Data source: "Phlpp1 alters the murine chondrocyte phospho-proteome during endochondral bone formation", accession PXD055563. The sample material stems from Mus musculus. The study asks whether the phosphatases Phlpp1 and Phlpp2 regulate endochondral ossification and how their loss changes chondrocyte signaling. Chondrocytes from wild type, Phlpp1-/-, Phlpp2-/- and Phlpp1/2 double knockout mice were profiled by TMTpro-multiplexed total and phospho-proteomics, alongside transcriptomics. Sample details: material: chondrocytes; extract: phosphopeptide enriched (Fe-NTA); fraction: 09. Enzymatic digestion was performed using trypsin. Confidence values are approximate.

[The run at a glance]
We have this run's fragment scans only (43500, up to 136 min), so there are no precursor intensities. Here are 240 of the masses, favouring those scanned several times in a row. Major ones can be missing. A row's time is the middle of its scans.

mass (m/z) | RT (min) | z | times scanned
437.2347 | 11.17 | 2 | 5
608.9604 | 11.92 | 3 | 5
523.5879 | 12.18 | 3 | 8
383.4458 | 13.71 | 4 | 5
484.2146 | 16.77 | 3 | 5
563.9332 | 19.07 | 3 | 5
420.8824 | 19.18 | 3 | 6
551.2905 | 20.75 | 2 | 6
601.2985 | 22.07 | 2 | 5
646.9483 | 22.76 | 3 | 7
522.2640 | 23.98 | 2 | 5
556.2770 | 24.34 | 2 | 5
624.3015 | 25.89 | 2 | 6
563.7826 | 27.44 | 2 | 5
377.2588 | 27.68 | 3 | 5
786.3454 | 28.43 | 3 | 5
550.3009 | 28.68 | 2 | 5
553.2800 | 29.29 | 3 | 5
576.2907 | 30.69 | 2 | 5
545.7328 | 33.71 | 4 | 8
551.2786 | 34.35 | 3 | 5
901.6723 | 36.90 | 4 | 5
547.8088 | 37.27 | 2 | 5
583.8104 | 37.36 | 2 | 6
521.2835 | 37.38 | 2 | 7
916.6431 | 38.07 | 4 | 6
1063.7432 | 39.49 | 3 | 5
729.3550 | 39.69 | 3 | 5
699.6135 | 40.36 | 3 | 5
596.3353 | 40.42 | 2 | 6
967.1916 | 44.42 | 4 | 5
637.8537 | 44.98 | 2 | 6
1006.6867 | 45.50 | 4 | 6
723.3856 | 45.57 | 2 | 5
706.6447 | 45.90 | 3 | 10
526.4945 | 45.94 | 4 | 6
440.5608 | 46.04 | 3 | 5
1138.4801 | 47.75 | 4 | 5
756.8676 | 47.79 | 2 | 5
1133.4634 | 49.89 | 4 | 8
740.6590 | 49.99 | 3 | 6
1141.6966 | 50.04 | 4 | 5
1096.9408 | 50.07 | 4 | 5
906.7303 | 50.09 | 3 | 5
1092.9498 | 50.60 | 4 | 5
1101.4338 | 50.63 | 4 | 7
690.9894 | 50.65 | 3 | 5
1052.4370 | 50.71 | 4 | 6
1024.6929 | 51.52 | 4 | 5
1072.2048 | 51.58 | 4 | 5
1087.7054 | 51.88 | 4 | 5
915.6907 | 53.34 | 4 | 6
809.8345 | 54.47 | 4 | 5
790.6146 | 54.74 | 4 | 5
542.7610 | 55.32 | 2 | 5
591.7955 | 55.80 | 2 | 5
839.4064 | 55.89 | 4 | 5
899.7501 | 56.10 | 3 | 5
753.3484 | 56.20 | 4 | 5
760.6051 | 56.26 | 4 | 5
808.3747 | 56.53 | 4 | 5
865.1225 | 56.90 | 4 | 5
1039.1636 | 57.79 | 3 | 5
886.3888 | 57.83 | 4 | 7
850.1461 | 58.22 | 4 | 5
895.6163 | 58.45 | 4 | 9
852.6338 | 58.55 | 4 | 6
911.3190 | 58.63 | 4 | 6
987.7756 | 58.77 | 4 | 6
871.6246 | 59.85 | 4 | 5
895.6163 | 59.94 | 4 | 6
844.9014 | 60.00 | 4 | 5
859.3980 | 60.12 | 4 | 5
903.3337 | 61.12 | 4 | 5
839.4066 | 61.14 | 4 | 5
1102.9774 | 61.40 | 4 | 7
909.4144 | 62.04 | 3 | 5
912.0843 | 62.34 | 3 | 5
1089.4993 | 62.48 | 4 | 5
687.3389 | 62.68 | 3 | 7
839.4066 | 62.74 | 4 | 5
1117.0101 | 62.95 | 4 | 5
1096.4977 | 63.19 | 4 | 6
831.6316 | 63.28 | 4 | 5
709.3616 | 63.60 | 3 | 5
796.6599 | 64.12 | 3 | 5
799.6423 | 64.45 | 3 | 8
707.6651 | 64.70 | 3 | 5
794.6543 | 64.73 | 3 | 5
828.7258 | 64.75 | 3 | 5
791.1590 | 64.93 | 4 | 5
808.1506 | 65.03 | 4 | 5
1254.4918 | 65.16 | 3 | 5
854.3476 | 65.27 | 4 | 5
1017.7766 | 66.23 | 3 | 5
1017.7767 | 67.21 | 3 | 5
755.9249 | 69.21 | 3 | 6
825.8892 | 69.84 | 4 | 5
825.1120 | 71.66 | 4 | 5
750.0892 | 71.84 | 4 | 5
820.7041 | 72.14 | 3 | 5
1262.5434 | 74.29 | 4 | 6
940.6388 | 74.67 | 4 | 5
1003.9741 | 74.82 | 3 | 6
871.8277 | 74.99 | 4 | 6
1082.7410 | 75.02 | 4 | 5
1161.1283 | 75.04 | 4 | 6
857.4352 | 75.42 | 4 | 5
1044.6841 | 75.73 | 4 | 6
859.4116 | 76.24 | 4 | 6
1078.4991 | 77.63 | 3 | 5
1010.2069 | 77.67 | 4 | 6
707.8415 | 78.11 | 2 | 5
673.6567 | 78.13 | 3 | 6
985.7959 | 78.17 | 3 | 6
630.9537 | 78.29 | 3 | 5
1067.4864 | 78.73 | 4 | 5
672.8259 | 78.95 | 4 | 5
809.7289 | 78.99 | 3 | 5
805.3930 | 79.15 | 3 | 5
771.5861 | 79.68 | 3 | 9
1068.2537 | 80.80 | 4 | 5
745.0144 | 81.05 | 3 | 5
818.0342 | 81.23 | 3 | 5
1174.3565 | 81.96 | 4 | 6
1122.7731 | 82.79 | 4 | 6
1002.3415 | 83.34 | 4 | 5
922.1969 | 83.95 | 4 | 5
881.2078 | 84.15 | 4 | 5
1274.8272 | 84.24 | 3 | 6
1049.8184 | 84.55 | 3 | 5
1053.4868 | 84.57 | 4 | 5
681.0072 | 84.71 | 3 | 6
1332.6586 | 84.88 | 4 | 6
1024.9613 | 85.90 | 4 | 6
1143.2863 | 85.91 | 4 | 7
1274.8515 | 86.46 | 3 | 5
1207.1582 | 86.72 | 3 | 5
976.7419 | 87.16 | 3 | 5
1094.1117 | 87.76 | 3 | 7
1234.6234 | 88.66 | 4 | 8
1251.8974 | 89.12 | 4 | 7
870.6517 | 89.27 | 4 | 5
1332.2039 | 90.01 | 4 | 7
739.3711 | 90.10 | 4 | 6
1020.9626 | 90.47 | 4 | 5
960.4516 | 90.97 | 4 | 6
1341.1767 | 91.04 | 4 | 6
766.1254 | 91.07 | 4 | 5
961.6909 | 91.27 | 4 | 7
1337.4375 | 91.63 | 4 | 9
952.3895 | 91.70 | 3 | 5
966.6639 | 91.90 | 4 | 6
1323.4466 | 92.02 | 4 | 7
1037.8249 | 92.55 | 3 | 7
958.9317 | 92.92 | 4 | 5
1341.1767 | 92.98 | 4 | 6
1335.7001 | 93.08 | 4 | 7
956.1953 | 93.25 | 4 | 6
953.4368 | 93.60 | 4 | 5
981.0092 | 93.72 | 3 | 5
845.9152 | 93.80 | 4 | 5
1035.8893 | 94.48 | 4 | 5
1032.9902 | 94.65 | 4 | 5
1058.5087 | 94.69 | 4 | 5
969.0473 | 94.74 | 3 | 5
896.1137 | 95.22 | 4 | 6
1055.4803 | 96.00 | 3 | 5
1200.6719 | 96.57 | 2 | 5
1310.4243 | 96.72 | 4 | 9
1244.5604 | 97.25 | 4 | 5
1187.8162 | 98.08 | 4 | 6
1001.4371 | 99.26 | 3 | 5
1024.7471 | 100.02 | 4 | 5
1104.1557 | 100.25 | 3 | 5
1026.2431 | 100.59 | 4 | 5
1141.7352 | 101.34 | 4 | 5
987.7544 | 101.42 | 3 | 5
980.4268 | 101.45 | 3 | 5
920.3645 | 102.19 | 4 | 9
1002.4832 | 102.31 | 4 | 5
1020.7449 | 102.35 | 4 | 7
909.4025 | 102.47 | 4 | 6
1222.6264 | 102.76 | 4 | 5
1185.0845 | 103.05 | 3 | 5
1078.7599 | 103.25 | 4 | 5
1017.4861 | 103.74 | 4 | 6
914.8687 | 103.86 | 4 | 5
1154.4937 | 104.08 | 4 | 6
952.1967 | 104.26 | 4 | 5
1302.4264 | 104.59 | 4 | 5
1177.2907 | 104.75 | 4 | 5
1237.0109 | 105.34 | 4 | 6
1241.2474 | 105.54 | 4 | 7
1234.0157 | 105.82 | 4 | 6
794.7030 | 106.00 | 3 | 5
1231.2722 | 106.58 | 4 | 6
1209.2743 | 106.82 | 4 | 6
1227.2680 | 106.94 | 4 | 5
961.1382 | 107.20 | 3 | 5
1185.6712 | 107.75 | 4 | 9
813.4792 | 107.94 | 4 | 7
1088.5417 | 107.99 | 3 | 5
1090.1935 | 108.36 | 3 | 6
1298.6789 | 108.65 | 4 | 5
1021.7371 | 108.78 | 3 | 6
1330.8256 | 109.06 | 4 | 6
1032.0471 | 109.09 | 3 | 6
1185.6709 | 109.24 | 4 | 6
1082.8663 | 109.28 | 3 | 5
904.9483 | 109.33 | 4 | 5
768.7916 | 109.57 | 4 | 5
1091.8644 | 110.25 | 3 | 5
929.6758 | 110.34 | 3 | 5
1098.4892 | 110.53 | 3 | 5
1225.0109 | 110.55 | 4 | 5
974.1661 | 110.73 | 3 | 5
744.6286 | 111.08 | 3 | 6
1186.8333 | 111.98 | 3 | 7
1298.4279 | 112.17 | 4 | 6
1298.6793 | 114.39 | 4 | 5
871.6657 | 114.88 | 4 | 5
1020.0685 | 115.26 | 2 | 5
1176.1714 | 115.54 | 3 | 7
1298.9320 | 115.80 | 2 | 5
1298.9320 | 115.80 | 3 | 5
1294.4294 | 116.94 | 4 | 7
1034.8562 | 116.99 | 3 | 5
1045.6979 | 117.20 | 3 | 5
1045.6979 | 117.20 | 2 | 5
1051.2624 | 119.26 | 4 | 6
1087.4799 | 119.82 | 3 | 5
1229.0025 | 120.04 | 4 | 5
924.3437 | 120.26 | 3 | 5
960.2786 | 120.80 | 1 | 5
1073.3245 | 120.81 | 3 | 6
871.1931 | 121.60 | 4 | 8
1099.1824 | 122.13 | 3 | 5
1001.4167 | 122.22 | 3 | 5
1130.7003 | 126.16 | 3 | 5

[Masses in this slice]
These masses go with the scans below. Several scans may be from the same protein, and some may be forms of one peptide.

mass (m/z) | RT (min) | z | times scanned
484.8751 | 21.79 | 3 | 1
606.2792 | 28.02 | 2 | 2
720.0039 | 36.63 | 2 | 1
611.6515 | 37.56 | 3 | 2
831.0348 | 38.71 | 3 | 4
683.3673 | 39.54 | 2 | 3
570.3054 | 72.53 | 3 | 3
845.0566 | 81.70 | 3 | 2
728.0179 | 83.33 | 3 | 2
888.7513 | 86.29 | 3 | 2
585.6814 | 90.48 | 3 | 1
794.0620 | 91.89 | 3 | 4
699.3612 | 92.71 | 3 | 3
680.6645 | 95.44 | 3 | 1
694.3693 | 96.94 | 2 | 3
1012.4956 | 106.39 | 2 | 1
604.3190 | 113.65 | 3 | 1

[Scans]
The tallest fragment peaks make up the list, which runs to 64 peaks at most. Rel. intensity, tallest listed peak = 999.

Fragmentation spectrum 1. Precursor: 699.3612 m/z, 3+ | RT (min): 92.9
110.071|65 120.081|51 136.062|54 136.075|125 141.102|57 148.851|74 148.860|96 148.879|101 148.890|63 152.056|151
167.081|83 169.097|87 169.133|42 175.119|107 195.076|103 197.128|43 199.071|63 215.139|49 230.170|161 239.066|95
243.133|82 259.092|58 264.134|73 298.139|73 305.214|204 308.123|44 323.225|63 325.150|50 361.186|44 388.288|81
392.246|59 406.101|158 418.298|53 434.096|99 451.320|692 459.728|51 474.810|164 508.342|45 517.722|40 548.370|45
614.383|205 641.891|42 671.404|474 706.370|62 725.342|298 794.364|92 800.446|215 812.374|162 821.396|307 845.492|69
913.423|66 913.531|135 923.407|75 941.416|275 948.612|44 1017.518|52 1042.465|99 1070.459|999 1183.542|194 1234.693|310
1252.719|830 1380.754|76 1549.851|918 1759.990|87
ID: [+304.2071]-SW[+31.9898]DSEEILEGYK[+304.2071]
ID confidence: very likely, 90%
Protein: Asparagine--tRNA ligase, cytoplasmic (Nars1, Q8BP47)
Peak assignments: 136.08 immonium Y, 215.14 internal-EI-28, 243.13 internal-EI, 259.09 internal-EE, 305.21 cleaved tag, 392.25 b(1), 451.32 y(1), 614.38 y(2), 671.40 y(3), 725.34 b(3), 794.36 b(4)-18, 800.45 y(4), 812.37 b(4), 913.42 a(5), 913.53 y(5), 923.41 b(5)-18, 941.42 b(5), 1042.47 a(6), 1070.46 b(6), 1183.54 b(7)

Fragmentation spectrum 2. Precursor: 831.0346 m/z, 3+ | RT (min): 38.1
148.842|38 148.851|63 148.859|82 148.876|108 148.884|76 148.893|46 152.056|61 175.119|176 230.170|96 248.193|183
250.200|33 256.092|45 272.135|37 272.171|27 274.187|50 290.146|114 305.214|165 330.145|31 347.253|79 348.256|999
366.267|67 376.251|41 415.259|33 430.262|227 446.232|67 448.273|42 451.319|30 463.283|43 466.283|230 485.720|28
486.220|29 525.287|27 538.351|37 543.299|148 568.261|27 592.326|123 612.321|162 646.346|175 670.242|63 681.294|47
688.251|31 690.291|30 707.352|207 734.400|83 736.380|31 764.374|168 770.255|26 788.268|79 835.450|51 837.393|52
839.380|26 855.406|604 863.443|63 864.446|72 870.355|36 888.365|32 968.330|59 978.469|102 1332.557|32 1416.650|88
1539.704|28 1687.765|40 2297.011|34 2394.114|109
ID: [+304.2071]-GWVMGIHT[+79.9663]TS[+79.9663]DQGNRDPR
ID confidence: long shot, 15%
Not ruled out: [+304.2071]-GWVMGIHTT[+79.9663]S[+79.9663]DQGNRDPR, long shot, 10%; something else, likely, 75%
These differ only in where the modification sits.
Protein: Pappalysin-1 (Pappa, Q8R4K8), if the peptide is right
Peak assignments, assuming the first: 175.12 y(1), 272.17 y(2), 305.21 cleaved tag, 525.29 y(4)-18, 543.30 y(4), 835.45 b(5)

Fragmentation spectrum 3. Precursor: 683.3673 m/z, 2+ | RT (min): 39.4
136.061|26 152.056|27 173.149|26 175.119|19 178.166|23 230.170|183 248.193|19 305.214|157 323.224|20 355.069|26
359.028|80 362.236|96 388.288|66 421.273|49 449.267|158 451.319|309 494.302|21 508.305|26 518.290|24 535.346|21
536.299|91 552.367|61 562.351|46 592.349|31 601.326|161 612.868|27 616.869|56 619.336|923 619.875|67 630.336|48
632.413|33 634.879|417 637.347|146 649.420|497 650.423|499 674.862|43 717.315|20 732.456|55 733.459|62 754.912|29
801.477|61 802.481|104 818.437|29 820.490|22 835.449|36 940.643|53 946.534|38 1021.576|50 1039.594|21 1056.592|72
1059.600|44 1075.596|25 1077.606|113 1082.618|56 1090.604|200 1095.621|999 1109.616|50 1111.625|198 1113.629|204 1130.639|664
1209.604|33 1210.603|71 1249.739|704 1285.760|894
ID: [+304.2071]-GSST[+79.9663]PTK[+304.2071]
ID confidence: near certain, 99%
Protein: C-Jun-amino-terminal kinase-interacting protein 4 (Spag9, Q58A65)
Peak assignments: 305.21 cleaved tag, 362.24 b(1), 421.27 a(2), 449.27 b(2), 451.32 y(1), 508.31 a(3), 518.29 b(3)-18, 535.35 y(2)-17, 536.30 b(3), 552.37 y(2), 619.34 b(4)-98, 649.42 y(3), 717.32 b(4), 732.46 y(4)-98

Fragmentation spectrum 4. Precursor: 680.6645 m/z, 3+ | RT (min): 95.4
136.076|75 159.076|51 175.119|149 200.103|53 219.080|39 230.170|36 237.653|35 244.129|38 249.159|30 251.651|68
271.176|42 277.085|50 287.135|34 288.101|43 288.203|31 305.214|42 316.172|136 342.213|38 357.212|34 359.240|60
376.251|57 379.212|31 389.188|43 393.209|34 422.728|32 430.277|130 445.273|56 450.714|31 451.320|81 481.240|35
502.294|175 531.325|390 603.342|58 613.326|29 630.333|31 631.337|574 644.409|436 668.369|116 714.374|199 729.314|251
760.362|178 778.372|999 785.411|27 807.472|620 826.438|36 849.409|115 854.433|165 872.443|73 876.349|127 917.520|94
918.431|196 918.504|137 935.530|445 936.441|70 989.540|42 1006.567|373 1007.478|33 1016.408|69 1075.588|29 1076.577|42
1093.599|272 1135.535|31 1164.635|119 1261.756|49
ID: [+304.2071]-AS[+79.9663]GEM[+15.9949]ASAQYITAALR
ID confidence: near certain, 99%
Protein: Ubiquitin carboxyl-terminal hydrolase 14 (Usp14, Q9JMA1)
Peak assignments: 136.08 immonium Y, 159.08 internal-AS, 175.12 y(1), 200.10 internal-AQ, 219.08 internal-M[+15.9949]A, 244.13 internal-TAA, 271.18 y(2)-17, 277.09 internal-EM[+15.9949], 287.14 internal-SAQ, 288.20 y(2), 305.21 cleaved tag, 342.21 y(3)-17, 357.21 internal-ITAA, 359.24 y(3), 376.25 b(1), 430.28 y(4), 445.27 b(2)-98, 502.29 b(3)-98, 531.33 y(5), 631.34 b(4)-98, 644.41 y(6), 729.31 b(4), 778.37 b(5)-98, 807.47 y(7), 849.41 b(6)-98, 876.35 b(5), 917.52 y(8)-18, 918.50 y(8)-17, 935.53 y(8), 936.44 b(7)-98, 989.54 y(9)-17, 1006.57 y(9), 1007.48 b(8)-98, 1016.41 b(7)-18, 1075.59 y(10)-18, 1076.58 y(10)-17, 1093.60 y(10), 1135.54 b(9)-98, 1164.64 y(11)

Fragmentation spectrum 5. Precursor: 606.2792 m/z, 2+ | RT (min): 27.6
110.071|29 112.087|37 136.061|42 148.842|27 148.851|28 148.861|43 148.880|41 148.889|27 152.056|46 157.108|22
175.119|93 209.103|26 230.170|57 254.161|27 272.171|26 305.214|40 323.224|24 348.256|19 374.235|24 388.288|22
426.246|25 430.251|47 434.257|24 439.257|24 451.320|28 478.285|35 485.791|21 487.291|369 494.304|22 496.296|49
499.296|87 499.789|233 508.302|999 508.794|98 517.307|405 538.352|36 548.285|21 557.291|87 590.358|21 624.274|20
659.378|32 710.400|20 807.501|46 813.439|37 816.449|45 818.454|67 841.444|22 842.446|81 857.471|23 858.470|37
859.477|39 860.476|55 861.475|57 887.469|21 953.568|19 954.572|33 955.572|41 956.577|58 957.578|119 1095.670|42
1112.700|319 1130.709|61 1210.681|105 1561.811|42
ID: unassigned

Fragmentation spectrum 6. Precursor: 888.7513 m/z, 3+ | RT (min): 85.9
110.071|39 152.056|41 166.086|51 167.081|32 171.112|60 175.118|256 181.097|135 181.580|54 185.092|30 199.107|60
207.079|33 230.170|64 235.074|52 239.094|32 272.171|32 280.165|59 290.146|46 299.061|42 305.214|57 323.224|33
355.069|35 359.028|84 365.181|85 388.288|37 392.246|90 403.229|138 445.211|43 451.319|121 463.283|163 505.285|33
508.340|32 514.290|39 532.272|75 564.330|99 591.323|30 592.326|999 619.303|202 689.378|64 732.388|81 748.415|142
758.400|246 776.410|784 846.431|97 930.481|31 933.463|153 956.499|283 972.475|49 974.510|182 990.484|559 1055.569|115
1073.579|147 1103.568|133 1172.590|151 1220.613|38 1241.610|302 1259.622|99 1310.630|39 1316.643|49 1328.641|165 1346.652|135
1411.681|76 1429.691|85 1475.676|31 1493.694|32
ID: [+304.2071]-SAEPSPTVM[+15.9949]SSS[+79.9663]LGSNLSELDR
ID confidence: very likely, 85%
Not ruled out: [+304.2071]-SAEPSPTVM[+15.9949]SS[+79.9663]SLGSNLSELDR, long shot, 10%
These differ only in where the modification sits.
Protein: Paxillin (Pxn, A0A1D5RMM8)
Peak assignments, assuming the first: 167.08 internal-PS-18, 171.11 internal-LG, 175.12 y(1), 181.10 internal-PT-18, 185.09 internal-PS, 199.11 internal-PT, 207.08 internal-M[+15.9949]S-28, 235.07 internal-M[+15.9949]S, 290.15 y(2), 305.21 cleaved tag, 392.25 b(1), 403.23 y(3), 445.21 internal-PTVM[+15.9949], 463.28 b(2), 532.27 y(4), 564.33 a(3), 592.33 b(3), 619.30 y(5), 689.38 b(4), 732.39 y(6), 748.42 a(5), 758.40 b(5)-18, 776.41 b(5), 846.43 y(7), 933.46 y(8), 956.50 b(7)-18, 972.48 y(9)-18, 974.51 b(7), 990.48 y(9), 1055.57 b(8)-18, 1073.58 b(8), 1103.57 y(10), 1172.59 y(11)-98, 1220.61 b(9), 1259.62 y(12)-98, 1346.65 y(13)-98, 1493.69 y(14)-98

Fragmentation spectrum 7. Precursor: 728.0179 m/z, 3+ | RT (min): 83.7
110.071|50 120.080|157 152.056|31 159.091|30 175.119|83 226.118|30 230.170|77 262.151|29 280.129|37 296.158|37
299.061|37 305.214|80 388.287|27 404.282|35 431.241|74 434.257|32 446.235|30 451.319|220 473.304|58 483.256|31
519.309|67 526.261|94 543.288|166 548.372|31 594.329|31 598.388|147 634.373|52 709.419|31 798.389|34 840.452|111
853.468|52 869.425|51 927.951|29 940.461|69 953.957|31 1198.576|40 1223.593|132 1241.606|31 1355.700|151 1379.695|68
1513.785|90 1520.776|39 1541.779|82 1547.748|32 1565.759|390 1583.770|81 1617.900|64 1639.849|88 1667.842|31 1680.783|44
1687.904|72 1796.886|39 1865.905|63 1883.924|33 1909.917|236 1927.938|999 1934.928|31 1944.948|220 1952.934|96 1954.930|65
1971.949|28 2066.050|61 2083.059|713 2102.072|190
ID: [+304.2071]-VDGERPWAAS[+79.9663]WPPSSR
ID confidence: near certain, 99%
Protein: Paxillin (Pxn, A0A1D5RMM8)
Peak assignments: 159.09 immonium W, 175.12 y(1), 262.15 y(2), 305.21 cleaved tag, 404.28 b(1), 431.24 b(5)(2+), 446.24 y(4), 519.31 b(2), 526.26 y(5)-17, 543.29 y(5), 798.39 y(7)-98, 869.43 y(8)-98, 940.46 y(9)-98, 1223.59 y(11)-98, 1355.70 b(10)-98, 1379.70 y(12)-98, 1541.78 b(11)-98, 1565.76 y(14)-98, 1680.78 y(15)-98

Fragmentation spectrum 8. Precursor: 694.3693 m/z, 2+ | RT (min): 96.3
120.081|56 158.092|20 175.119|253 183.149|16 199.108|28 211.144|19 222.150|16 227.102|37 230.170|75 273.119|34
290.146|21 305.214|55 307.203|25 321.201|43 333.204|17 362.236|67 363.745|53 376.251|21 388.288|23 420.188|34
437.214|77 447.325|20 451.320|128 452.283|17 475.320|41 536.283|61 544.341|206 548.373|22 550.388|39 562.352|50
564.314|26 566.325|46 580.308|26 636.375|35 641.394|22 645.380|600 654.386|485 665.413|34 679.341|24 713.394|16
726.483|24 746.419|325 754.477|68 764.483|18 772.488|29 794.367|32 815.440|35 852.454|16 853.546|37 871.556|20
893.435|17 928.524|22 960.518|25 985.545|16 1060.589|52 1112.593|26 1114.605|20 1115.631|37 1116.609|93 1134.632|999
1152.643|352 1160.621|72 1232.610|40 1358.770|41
ID: [+304.2071]-GIS[+79.9663]PIVFDR
ID confidence: near certain, 99%
Protein: YTH domain-containing protein 1 (Ythdc1, E9Q5K9)
Peak assignments: 120.08 immonium F, 158.09 y(1)-17, 175.12 y(1), 273.12 y(2)-17, 290.15 y(2), 305.21 cleaved tag, 362.24 b(1), 420.19 y(3)-17, 437.21 y(3), 447.33 a(2), 475.32 b(2), 536.28 y(4), 544.34 b(3)-98, 641.39 b(4)-98, 645.38 p-98(2+), 746.42 y(6), 754.48 b(5)-98, 815.44 y(7)-98, 852.45 b(5), 853.55 b(6)-98, 928.52 y(8)-98

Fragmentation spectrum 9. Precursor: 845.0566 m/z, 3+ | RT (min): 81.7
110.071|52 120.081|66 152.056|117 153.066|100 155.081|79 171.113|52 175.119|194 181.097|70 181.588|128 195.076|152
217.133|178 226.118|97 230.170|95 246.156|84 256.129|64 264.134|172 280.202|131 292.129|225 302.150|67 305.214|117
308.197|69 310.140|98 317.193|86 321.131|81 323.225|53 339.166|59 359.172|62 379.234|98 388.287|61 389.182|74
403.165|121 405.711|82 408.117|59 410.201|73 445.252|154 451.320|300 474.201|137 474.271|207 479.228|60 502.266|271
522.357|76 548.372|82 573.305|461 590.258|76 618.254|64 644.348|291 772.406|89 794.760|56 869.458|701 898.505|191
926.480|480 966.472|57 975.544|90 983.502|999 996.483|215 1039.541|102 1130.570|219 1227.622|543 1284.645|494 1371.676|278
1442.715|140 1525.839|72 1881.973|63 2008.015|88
ID: [+42.0106]-ST[+79.9663]PPLAPTGM[+15.9949]ASGPFGGPQAQQAAR
ID confidence: very likely, 85%
Not ruled out: [+42.0106]-S[+79.9663]TPPLAPTGM[+15.9949]ASGPFGGPQAQQAAR, long shot, 15%
These differ only in where the modification sits.
Protein: Mediator of RNA polymerase II transcription subunit 30 (Med30, Q9CQI9)
Peak assignments, assuming the first: 120.08 immonium F, 155.08 internal-GP, 175.12 y(1), 226.12 internal-PQ, 246.16 y(2), 256.13 internal-PTG, 302.15 internal-GPF, 308.20 internal-PPL, 310.14 b(3)-98, 317.19 y(3), 359.17 internal-GPFG, 379.23 internal-PPLA, 389.18 internal-SGPF, 403.17 internal-PTGM[+15.9949], 408.12 b(3), 445.25 y(4), 474.20 internal-PTGM[+15.9949]A, 573.31 y(5), 590.26 a(5), 618.25 b(5), 644.35 y(6), 772.41 y(7), 869.46 y(8), 926.48 y(9), 966.47 y(10)-17, 983.50 y(10), 1130.57 y(11), 1227.62 y(12), 1284.65 y(13), 1371.68 y(14), 1442.72 y(15)

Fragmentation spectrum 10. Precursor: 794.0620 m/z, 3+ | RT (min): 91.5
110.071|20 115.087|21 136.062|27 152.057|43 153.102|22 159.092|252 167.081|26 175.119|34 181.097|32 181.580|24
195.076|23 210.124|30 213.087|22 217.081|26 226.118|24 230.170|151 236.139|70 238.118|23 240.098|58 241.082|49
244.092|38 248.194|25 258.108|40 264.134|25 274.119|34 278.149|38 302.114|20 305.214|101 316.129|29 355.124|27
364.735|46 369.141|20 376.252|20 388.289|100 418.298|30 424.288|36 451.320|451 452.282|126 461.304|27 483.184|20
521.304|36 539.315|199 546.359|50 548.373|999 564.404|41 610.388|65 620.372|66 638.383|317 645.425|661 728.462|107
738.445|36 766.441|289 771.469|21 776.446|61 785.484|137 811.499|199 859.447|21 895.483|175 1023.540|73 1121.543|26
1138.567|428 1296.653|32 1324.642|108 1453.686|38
ID: [+304.2071]-FSVQEQDWETT[+79.9663]PPK[+304.2071]
ID confidence: near certain, 98%
Protein: Ribosomal RNA small subunit methyltransferase NEP1 (Emg1, O35130)
Peak assignments: 159.09 immonium W, 240.10 internal-QE-18, 244.09 internal-QD, 258.11 internal-QE, 274.12 internal-DW-28, 302.11 internal-DW, 305.21 cleaved tag, 316.13 internal-WE, 364.74 y(4)-98(2+), 424.29 a(1), 451.32 y(1), 452.28 b(1), 521.30 b(2)-18, 539.32 b(2), 548.37 y(2), 610.39 a(3), 620.37 b(3)-18, 638.38 b(3), 645.43 y(3), 728.46 y(4)-98, 738.45 a(4), 766.44 b(4), 895.48 b(5), 1023.54 b(6), 1121.54 b(7)-17, 1138.57 b(7), 1296.65 a(8), 1324.64 b(8), 1453.69 b(9)

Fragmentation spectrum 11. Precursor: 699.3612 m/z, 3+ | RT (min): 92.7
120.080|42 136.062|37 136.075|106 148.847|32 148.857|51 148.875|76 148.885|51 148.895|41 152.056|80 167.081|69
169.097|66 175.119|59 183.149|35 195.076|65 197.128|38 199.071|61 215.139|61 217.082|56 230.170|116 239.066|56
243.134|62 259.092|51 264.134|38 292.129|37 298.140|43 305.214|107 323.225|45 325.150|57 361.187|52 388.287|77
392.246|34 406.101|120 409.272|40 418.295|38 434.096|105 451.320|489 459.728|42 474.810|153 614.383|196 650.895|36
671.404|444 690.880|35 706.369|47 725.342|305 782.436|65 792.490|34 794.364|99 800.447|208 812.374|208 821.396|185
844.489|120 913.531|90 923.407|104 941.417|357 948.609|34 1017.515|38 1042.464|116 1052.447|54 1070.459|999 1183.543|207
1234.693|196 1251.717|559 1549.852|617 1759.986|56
Same precursor as scan 1 and at about the same time. The peaks in common include scan 1's b(5), b(6), b(7), y(1), y(2), y(3), y(4) and y(5).
ID: [+304.2071]-SW[+31.9898]DSEEILEGYK[+304.2071]
ID confidence: very likely, 90%
Protein: Asparagine--tRNA ligase, cytoplasmic (Nars1, Q8BP47)
Peak assignments: 136.08 immonium Y, 199.07 internal-SE-18, 215.14 internal-EI-28, 217.08 internal-SE, 243.13 internal-EI, 259.09 internal-EE, 305.21 cleaved tag, 392.25 b(1), 451.32 y(1), 614.38 y(2), 671.40 y(3), 725.34 b(3), 782.44 y(4)-18, 794.36 b(4)-18, 800.45 y(4), 812.37 b(4), 913.53 y(5), 923.41 b(5)-18, 941.42 b(5), 1042.46 a(6), 1052.45 b(6)-18, 1070.46 b(6), 1183.54 b(7)

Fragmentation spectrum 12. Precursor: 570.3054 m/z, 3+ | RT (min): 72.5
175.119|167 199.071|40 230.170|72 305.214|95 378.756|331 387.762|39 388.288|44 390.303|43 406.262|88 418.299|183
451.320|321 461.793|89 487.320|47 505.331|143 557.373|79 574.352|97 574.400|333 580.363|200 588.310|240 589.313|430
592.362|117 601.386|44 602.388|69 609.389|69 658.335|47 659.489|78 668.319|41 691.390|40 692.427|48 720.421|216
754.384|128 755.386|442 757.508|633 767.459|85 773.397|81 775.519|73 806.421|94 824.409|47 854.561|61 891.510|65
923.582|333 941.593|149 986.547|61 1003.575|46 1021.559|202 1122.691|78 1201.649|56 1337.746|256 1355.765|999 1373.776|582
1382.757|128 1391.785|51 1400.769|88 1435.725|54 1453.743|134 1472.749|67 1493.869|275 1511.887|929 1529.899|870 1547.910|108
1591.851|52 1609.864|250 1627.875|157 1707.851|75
ID: [+304.2071]-LSSQLS[+79.9663]EEK[+304.2071]
ID confidence: very likely, 90%
Protein: Protein LYRIC (Mtdh, Q80WJ7)
Peak assignments: 305.21 cleaved tag, 390.30 a(1), 418.30 b(1), 451.32 y(1), 487.32 b(2)-18, 505.33 b(2), 574.35 b(3)-18, 580.36 y(2), 592.36 b(3), 691.39 y(3)-18, 692.43 a(4), 720.42 b(4), 891.51 y(5)-98

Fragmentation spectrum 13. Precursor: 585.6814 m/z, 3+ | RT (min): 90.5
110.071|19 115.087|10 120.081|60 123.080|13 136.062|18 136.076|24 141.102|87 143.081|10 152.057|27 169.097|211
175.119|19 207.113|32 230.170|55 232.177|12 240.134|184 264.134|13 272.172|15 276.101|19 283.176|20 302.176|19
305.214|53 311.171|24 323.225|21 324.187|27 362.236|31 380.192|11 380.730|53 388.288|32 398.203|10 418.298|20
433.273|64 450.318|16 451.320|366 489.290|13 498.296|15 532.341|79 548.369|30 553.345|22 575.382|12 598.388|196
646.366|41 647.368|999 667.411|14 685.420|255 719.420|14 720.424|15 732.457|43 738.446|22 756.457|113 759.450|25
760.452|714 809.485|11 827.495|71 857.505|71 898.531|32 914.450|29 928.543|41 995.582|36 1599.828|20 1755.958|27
ID: [+304.2071]-GAVDIPAAASFK[+304.2071]
ID confidence: near certain, 99%
Protein: Bifunctional purine biosynthesis protein ATIC (Atic, Q9CWJ9)
Peak assignments: 115.09 internal-AA-28, 120.08 immonium F, 141.10 internal-PA-28, 143.08 internal-AA, 169.10 internal-PA, 240.13 internal-PAA, 305.21 cleaved tag, 311.17 internal-PAAA, 362.24 b(1), 398.20 internal-PAAAS, 433.27 b(2), 451.32 y(1), 489.29 y(7)-18(2+), 498.30 y(7)(2+), 532.34 b(3), 598.39 y(2), 647.37 b(4), 667.41 y(3)-18, 685.42 y(3), 732.46 a(5), 738.45 y(4)-18, 756.46 y(4), 760.45 b(5), 809.49 y(5)-18, 827.50 y(5), 857.51 b(6), 898.53 y(6), 928.54 b(7), 995.58 y(7)

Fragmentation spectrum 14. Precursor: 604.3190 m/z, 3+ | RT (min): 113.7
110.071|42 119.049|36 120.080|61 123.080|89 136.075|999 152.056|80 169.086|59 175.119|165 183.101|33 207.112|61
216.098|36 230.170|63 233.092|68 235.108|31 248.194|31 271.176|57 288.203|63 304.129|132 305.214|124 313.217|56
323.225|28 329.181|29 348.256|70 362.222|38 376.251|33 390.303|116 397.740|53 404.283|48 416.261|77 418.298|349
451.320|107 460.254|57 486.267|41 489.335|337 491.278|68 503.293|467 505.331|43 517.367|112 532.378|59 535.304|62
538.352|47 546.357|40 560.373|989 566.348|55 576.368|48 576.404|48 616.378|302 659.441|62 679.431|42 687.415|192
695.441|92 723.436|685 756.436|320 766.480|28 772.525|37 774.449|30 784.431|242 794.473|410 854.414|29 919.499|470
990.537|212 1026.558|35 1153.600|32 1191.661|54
ID: [+304.2071]-IAAYAYS[+79.9663]ALSQIR
ID confidence: near certain, 99%
Protein: Ragulator complex protein LAMTOR1 (Lamtor1, Q9CQ22)
Peak assignments: 136.08 immonium Y, 175.12 y(1), 207.11 internal-AY-28, 216.10 internal-SQ, 235.11 internal-AY, 271.18 y(2)-17, 288.20 y(2), 305.21 cleaved tag, 329.18 internal-LSQ, 390.30 a(1), 416.26 y(3), 418.30 b(1), 460.25 y(8)-98(2+), 486.27 y(4)-17, 489.34 b(2), 503.29 y(4), 532.38 a(3), 560.37 b(3), 616.38 y(5), 687.42 y(6), 695.44 a(4), 723.44 b(4), 756.44 y(7)-98, 766.48 a(5), 794.47 b(5), 854.41 y(7), 919.50 y(8)-98, 990.54 y(9)-98, 1026.56 b(7)-98, 1153.60 y(10)-98

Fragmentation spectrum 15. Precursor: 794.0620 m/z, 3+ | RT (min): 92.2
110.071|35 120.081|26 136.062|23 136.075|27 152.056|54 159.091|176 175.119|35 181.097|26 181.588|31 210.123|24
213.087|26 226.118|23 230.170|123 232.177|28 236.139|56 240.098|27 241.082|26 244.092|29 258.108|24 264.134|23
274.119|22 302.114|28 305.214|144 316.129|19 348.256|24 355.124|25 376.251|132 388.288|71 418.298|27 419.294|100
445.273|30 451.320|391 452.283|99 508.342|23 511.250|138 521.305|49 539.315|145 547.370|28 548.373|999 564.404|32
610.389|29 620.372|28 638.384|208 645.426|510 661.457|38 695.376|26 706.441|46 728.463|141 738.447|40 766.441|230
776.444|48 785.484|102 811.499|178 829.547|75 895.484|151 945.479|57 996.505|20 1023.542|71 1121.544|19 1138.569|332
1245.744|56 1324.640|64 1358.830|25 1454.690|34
The same precursor as scan 10. Shared peaks include that scan's b(4), b(5), b(6), b(7), b(8), y(1), y(2) and y(3).
ID: [+304.2071]-FSVQEQDWETT[+79.9663]PPK[+304.2071]
ID confidence: very likely, 95%
Protein: Ribosomal RNA small subunit methyltransferase NEP1 (Emg1, O35130)
Peak assignments: 120.08 immonium F, 159.09 immonium W, 240.10 internal-QE-18, 244.09 internal-QD, 258.11 internal-QE, 274.12 internal-DW-28, 302.11 internal-DW, 305.21 cleaved tag, 316.13 internal-WE, 451.32 y(1), 452.28 b(1), 521.31 b(2)-18, 539.32 b(2), 548.37 y(2), 610.39 a(3), 620.37 b(3)-18, 638.38 b(3), 645.43 y(3), 728.46 y(4)-98, 738.45 a(4), 766.44 b(4), 895.48 b(5), 1023.54 b(6), 1121.54 b(7)-17, 1138.57 b(7), 1324.64 b(8)

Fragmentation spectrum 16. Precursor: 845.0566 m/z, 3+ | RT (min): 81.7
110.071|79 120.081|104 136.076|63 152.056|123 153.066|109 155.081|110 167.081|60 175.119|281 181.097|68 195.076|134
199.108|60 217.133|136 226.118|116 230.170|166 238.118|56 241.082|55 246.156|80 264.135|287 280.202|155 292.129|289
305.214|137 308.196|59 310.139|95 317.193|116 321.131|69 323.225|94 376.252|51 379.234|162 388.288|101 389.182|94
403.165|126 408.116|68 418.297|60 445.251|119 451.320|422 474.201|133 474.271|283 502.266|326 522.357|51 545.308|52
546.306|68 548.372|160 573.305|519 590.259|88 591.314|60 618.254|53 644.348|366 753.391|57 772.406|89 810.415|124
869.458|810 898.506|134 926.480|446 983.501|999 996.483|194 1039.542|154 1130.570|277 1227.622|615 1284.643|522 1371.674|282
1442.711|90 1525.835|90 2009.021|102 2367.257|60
The same precursor as scan 9 and at about the same time. Recurring here: scan 9's y(8), y(9), y(10), y(11), y(12), y(13), y(14) and y(15).
ID: [+42.0106]-ST[+79.9663]PPLAPTGM[+15.9949]ASGPFGGPQAQQAAR
ID confidence: likely, 80%
Not ruled out: [+42.0106]-S[+79.9663]TPPLAPTGM[+15.9949]ASGPFGGPQAQQAAR, long shot, 20%
These differ only in where the modification sits.
Protein: Mediator of RNA polymerase II transcription subunit 30 (Med30, Q9CQI9)
Peak assignments, assuming the first: 120.08 immonium F, 155.08 internal-GP, 175.12 y(1), 181.10 internal-PT-18, 199.11 internal-PT, 226.12 internal-PQ, 246.16 y(2), 308.20 internal-PPL, 310.14 b(3)-98, 317.19 y(3), 379.23 internal-PPLA, 389.18 internal-SGPF, 403.17 internal-PTGM[+15.9949], 408.12 b(3), 445.25 y(4), 474.20 internal-PTGM[+15.9949]A, 573.31 y(5), 590.26 a(5), 591.31 b(6)-98, 618.25 b(5), 644.35 y(6), 772.41 y(7), 869.46 y(8), 926.48 y(9), 983.50 y(10), 1130.57 y(11), 1227.62 y(12), 1284.64 y(13), 1371.67 y(14), 1442.71 y(15)

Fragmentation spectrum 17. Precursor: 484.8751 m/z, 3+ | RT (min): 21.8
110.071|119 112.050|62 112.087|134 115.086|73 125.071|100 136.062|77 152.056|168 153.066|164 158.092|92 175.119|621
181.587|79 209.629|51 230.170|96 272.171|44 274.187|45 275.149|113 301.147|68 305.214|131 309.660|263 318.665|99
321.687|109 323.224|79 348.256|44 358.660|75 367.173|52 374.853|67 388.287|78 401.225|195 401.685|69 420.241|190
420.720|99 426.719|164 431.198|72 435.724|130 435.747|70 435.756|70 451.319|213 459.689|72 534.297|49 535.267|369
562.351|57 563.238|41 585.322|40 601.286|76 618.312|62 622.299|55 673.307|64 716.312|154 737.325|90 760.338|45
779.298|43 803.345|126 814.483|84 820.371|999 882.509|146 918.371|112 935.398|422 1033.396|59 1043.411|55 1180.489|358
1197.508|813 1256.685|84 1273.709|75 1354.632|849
ID: [+304.2071]-DDSDS[+79.9663]MSRR
ID confidence: near certain, 99%
Protein: Vasopressin V1a receptor (Avpr1a, Q62463)
Peak assignments: 112.09 immonium R-17, 158.09 y(1)-17, 175.12 y(1), 209.63 y(3)(2+), 275.15 y(4)(2+), 305.21 cleaved tag, 309.66 y(5)-98(2+), 367.17 y(6)-98(2+), 401.23 y(3)-17, 420.24 b(1), 535.27 b(2), 618.31 y(5)-98, 622.30 b(3), 737.33 b(4), 820.37 y(7)-98, 935.40 y(8)-98

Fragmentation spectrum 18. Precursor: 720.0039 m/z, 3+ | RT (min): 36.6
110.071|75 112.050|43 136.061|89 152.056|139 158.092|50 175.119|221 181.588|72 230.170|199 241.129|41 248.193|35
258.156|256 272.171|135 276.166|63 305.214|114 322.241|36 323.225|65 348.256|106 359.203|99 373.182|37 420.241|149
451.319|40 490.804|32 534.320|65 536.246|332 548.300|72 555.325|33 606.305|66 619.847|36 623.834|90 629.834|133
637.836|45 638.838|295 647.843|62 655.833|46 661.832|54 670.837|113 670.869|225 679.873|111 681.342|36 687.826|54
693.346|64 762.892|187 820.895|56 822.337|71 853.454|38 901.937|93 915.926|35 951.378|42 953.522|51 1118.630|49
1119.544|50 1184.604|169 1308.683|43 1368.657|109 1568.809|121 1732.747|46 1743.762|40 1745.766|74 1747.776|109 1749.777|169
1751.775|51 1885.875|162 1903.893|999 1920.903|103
ID: [+304.2071]-DQK[+304.2071]EEGNDYDT[+79.9663]R
ID confidence: near certain, 99%
Protein: YTH domain-containing protein 1 (Ythdc1, E9Q5K9)
Peak assignments: 158.09 y(1)-17, 175.12 y(1), 258.16 y(2)-98, 305.21 cleaved tag, 373.18 y(3)-98, 420.24 b(1), 490.80 b(3)(2+), 536.25 y(4)-98, 548.30 b(2), 555.33 b(4)(2+), 619.85 b(5)(2+), 762.89 b(8)(2+), 820.90 y(11)-98(2+), 822.34 y(7)-98, 901.94 b(10)(2+), 951.38 y(8)-98

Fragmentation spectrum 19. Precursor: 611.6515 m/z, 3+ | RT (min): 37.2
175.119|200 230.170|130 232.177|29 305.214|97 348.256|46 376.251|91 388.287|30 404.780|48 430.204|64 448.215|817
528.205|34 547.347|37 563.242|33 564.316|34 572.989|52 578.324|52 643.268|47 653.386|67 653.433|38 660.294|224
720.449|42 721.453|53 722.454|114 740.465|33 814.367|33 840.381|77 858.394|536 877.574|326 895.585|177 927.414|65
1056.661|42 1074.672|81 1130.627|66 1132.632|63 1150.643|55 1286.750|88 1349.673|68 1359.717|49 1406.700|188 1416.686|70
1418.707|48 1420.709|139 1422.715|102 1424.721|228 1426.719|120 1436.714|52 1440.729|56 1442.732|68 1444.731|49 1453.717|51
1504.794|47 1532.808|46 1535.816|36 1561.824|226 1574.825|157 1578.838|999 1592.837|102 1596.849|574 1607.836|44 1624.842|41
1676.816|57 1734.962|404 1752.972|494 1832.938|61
ID: [+304.2071]-AK[+304.2071]S[+79.9663]PTPDGSER
ID confidence: likely, 80%
Not ruled out: [+304.2071]-AK[+304.2071]SPT[+79.9663]PDGSER, long shot, 15%
These differ only in where the modification sits.
Protein: YTH domain-containing protein 1 (Ythdc1, E9Q5K9)
Peak assignments, assuming the first: 175.12 y(1), 305.21 cleaved tag, 348.26 a(1), 376.25 b(1), 404.78 b(2)(2+), 430.20 y(4)-18, 448.22 y(4), 563.24 y(5), 578.32 b(5)-18(2+), 643.27 y(6)-17, 660.29 y(6), 840.38 y(8)-18, 858.39 y(8), 877.57 b(3)-98, 927.41 y(9)-98, 1359.72 y(10)-98, 1832.94 p

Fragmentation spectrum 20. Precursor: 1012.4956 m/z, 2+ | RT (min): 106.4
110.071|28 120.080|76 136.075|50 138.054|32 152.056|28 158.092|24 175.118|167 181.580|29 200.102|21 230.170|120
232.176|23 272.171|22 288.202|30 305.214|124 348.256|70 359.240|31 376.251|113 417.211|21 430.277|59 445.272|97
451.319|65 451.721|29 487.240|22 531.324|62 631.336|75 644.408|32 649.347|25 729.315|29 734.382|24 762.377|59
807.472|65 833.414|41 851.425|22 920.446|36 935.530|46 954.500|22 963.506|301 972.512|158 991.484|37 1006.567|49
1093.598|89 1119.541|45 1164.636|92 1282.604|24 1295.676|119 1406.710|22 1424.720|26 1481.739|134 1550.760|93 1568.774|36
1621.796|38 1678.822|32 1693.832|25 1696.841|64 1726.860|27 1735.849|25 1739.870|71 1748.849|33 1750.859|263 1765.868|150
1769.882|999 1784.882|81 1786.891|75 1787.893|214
Compared with scan 4, the neutral mass is about 16.00 Da lighter. Shared peaks include that scan's y(4), y(5), y(6), y(7), y(8), y(9), y(10) and y(11).
ID: [+304.2071]-AS[+79.9663]GEMASAQYITAALR
ID confidence: near certain, 99%
Protein: Ubiquitin carboxyl-terminal hydrolase 14 (Usp14, Q9JMA1)
Peak assignments: 136.08 immonium Y, 158.09 y(1)-17, 175.12 y(1), 200.10 internal-AQ, 288.20 y(2), 305.21 cleaved tag, 348.26 a(1), 359.24 y(3), 376.25 b(1), 430.28 y(4), 445.27 b(2)-98, 531.32 y(5), 631.34 b(4)-98, 644.41 y(6), 729.32 b(4), 762.38 b(5)-98, 807.47 y(7), 833.41 b(6)-98, 920.45 b(7)-98, 935.53 y(8), 963.51 p-98(2+), 991.48 b(8)-98, 1006.57 y(9), 1093.60 y(10), 1119.54 b(9)-98, 1164.64 y(11), 1282.60 b(10)-98, 1295.68 y(12), 1406.71 y(13)-18, 1424.72 y(13), 1481.74 y(14), 1550.76 y(15)-98

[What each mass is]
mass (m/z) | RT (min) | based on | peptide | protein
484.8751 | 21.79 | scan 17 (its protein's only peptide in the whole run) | [+304.2071]-DDSDS[+79.9663]MSRR | Avpr1a (rests on one peptide)
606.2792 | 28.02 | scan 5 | unassigned | -
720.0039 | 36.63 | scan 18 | [+304.2071]-DQK[+304.2071]EEGNDYDT[+79.9663]R | Ythdc1
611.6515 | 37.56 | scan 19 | [+304.2071]-AK[+304.2071]S[+79.9663]PTPDGSER (site uncertain) | Ythdc1
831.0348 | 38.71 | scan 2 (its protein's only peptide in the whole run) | [+304.2071]-GWVMGIHT[+79.9663]TS[+79.9663]DQGNRDPR (only a guess) | Pappa, if the peptide is right (rests on one peptide)
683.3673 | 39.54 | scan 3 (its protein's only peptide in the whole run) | [+304.2071]-GSST[+79.9663]PTK[+304.2071] | Spag9 (rests on one peptide)
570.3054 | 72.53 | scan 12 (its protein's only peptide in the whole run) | [+304.2071]-LSSQLS[+79.9663]EEK[+304.2071] | Mtdh (rests on one peptide)
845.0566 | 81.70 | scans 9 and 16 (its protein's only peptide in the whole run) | [+42.0106]-ST[+79.9663]PPLAPTGM[+15.9949]ASGPFGGPQAQQAAR (site uncertain) | Med30 (rests on one peptide)
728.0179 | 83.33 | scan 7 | [+304.2071]-VDGERPWAAS[+79.9663]WPPSSR | Pxn
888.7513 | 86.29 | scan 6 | [+304.2071]-SAEPSPTVM[+15.9949]SSS[+79.9663]LGSNLSELDR (site uncertain) | Pxn
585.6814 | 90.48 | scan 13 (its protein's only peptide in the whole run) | [+304.2071]-GAVDIPAAASFK[+304.2071] | Atic (rests on one peptide)
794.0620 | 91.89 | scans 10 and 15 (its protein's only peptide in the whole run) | [+304.2071]-FSVQEQDWETT[+79.9663]PPK[+304.2071] | Emg1 (rests on one peptide)
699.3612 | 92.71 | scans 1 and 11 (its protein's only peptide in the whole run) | [+304.2071]-SW[+31.9898]DSEEILEGYK[+304.2071] | Nars1 (rests on one peptide)
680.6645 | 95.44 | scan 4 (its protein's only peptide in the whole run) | [+304.2071]-AS[+79.9663]GEM[+15.9949]ASAQYITAALR | Usp14 (rests on one peptide)
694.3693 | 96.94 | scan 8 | [+304.2071]-GIS[+79.9663]PIVFDR | Ythdc1
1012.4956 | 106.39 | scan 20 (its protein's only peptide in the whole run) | [+304.2071]-AS[+79.9663]GEMASAQYITAALR | Usp14 (rests on one peptide)
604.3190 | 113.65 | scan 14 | [+304.2071]-IAAYAYS[+79.9663]ALSQIR | Lamtor1

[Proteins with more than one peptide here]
- Scans 6 and 7: 2 peptides of Paxillin (Pxn, A0A1D5RMM8). These scans cover residues 126-147 and 756-771 of its 1062 residues.
- Scans 8, 18 and 19: 3 peptides of YTH domain-containing protein 1 (Ythdc1, E9Q5K9). These scans cover residues 144-154, 257-268 and 307-315 of its 736 residues.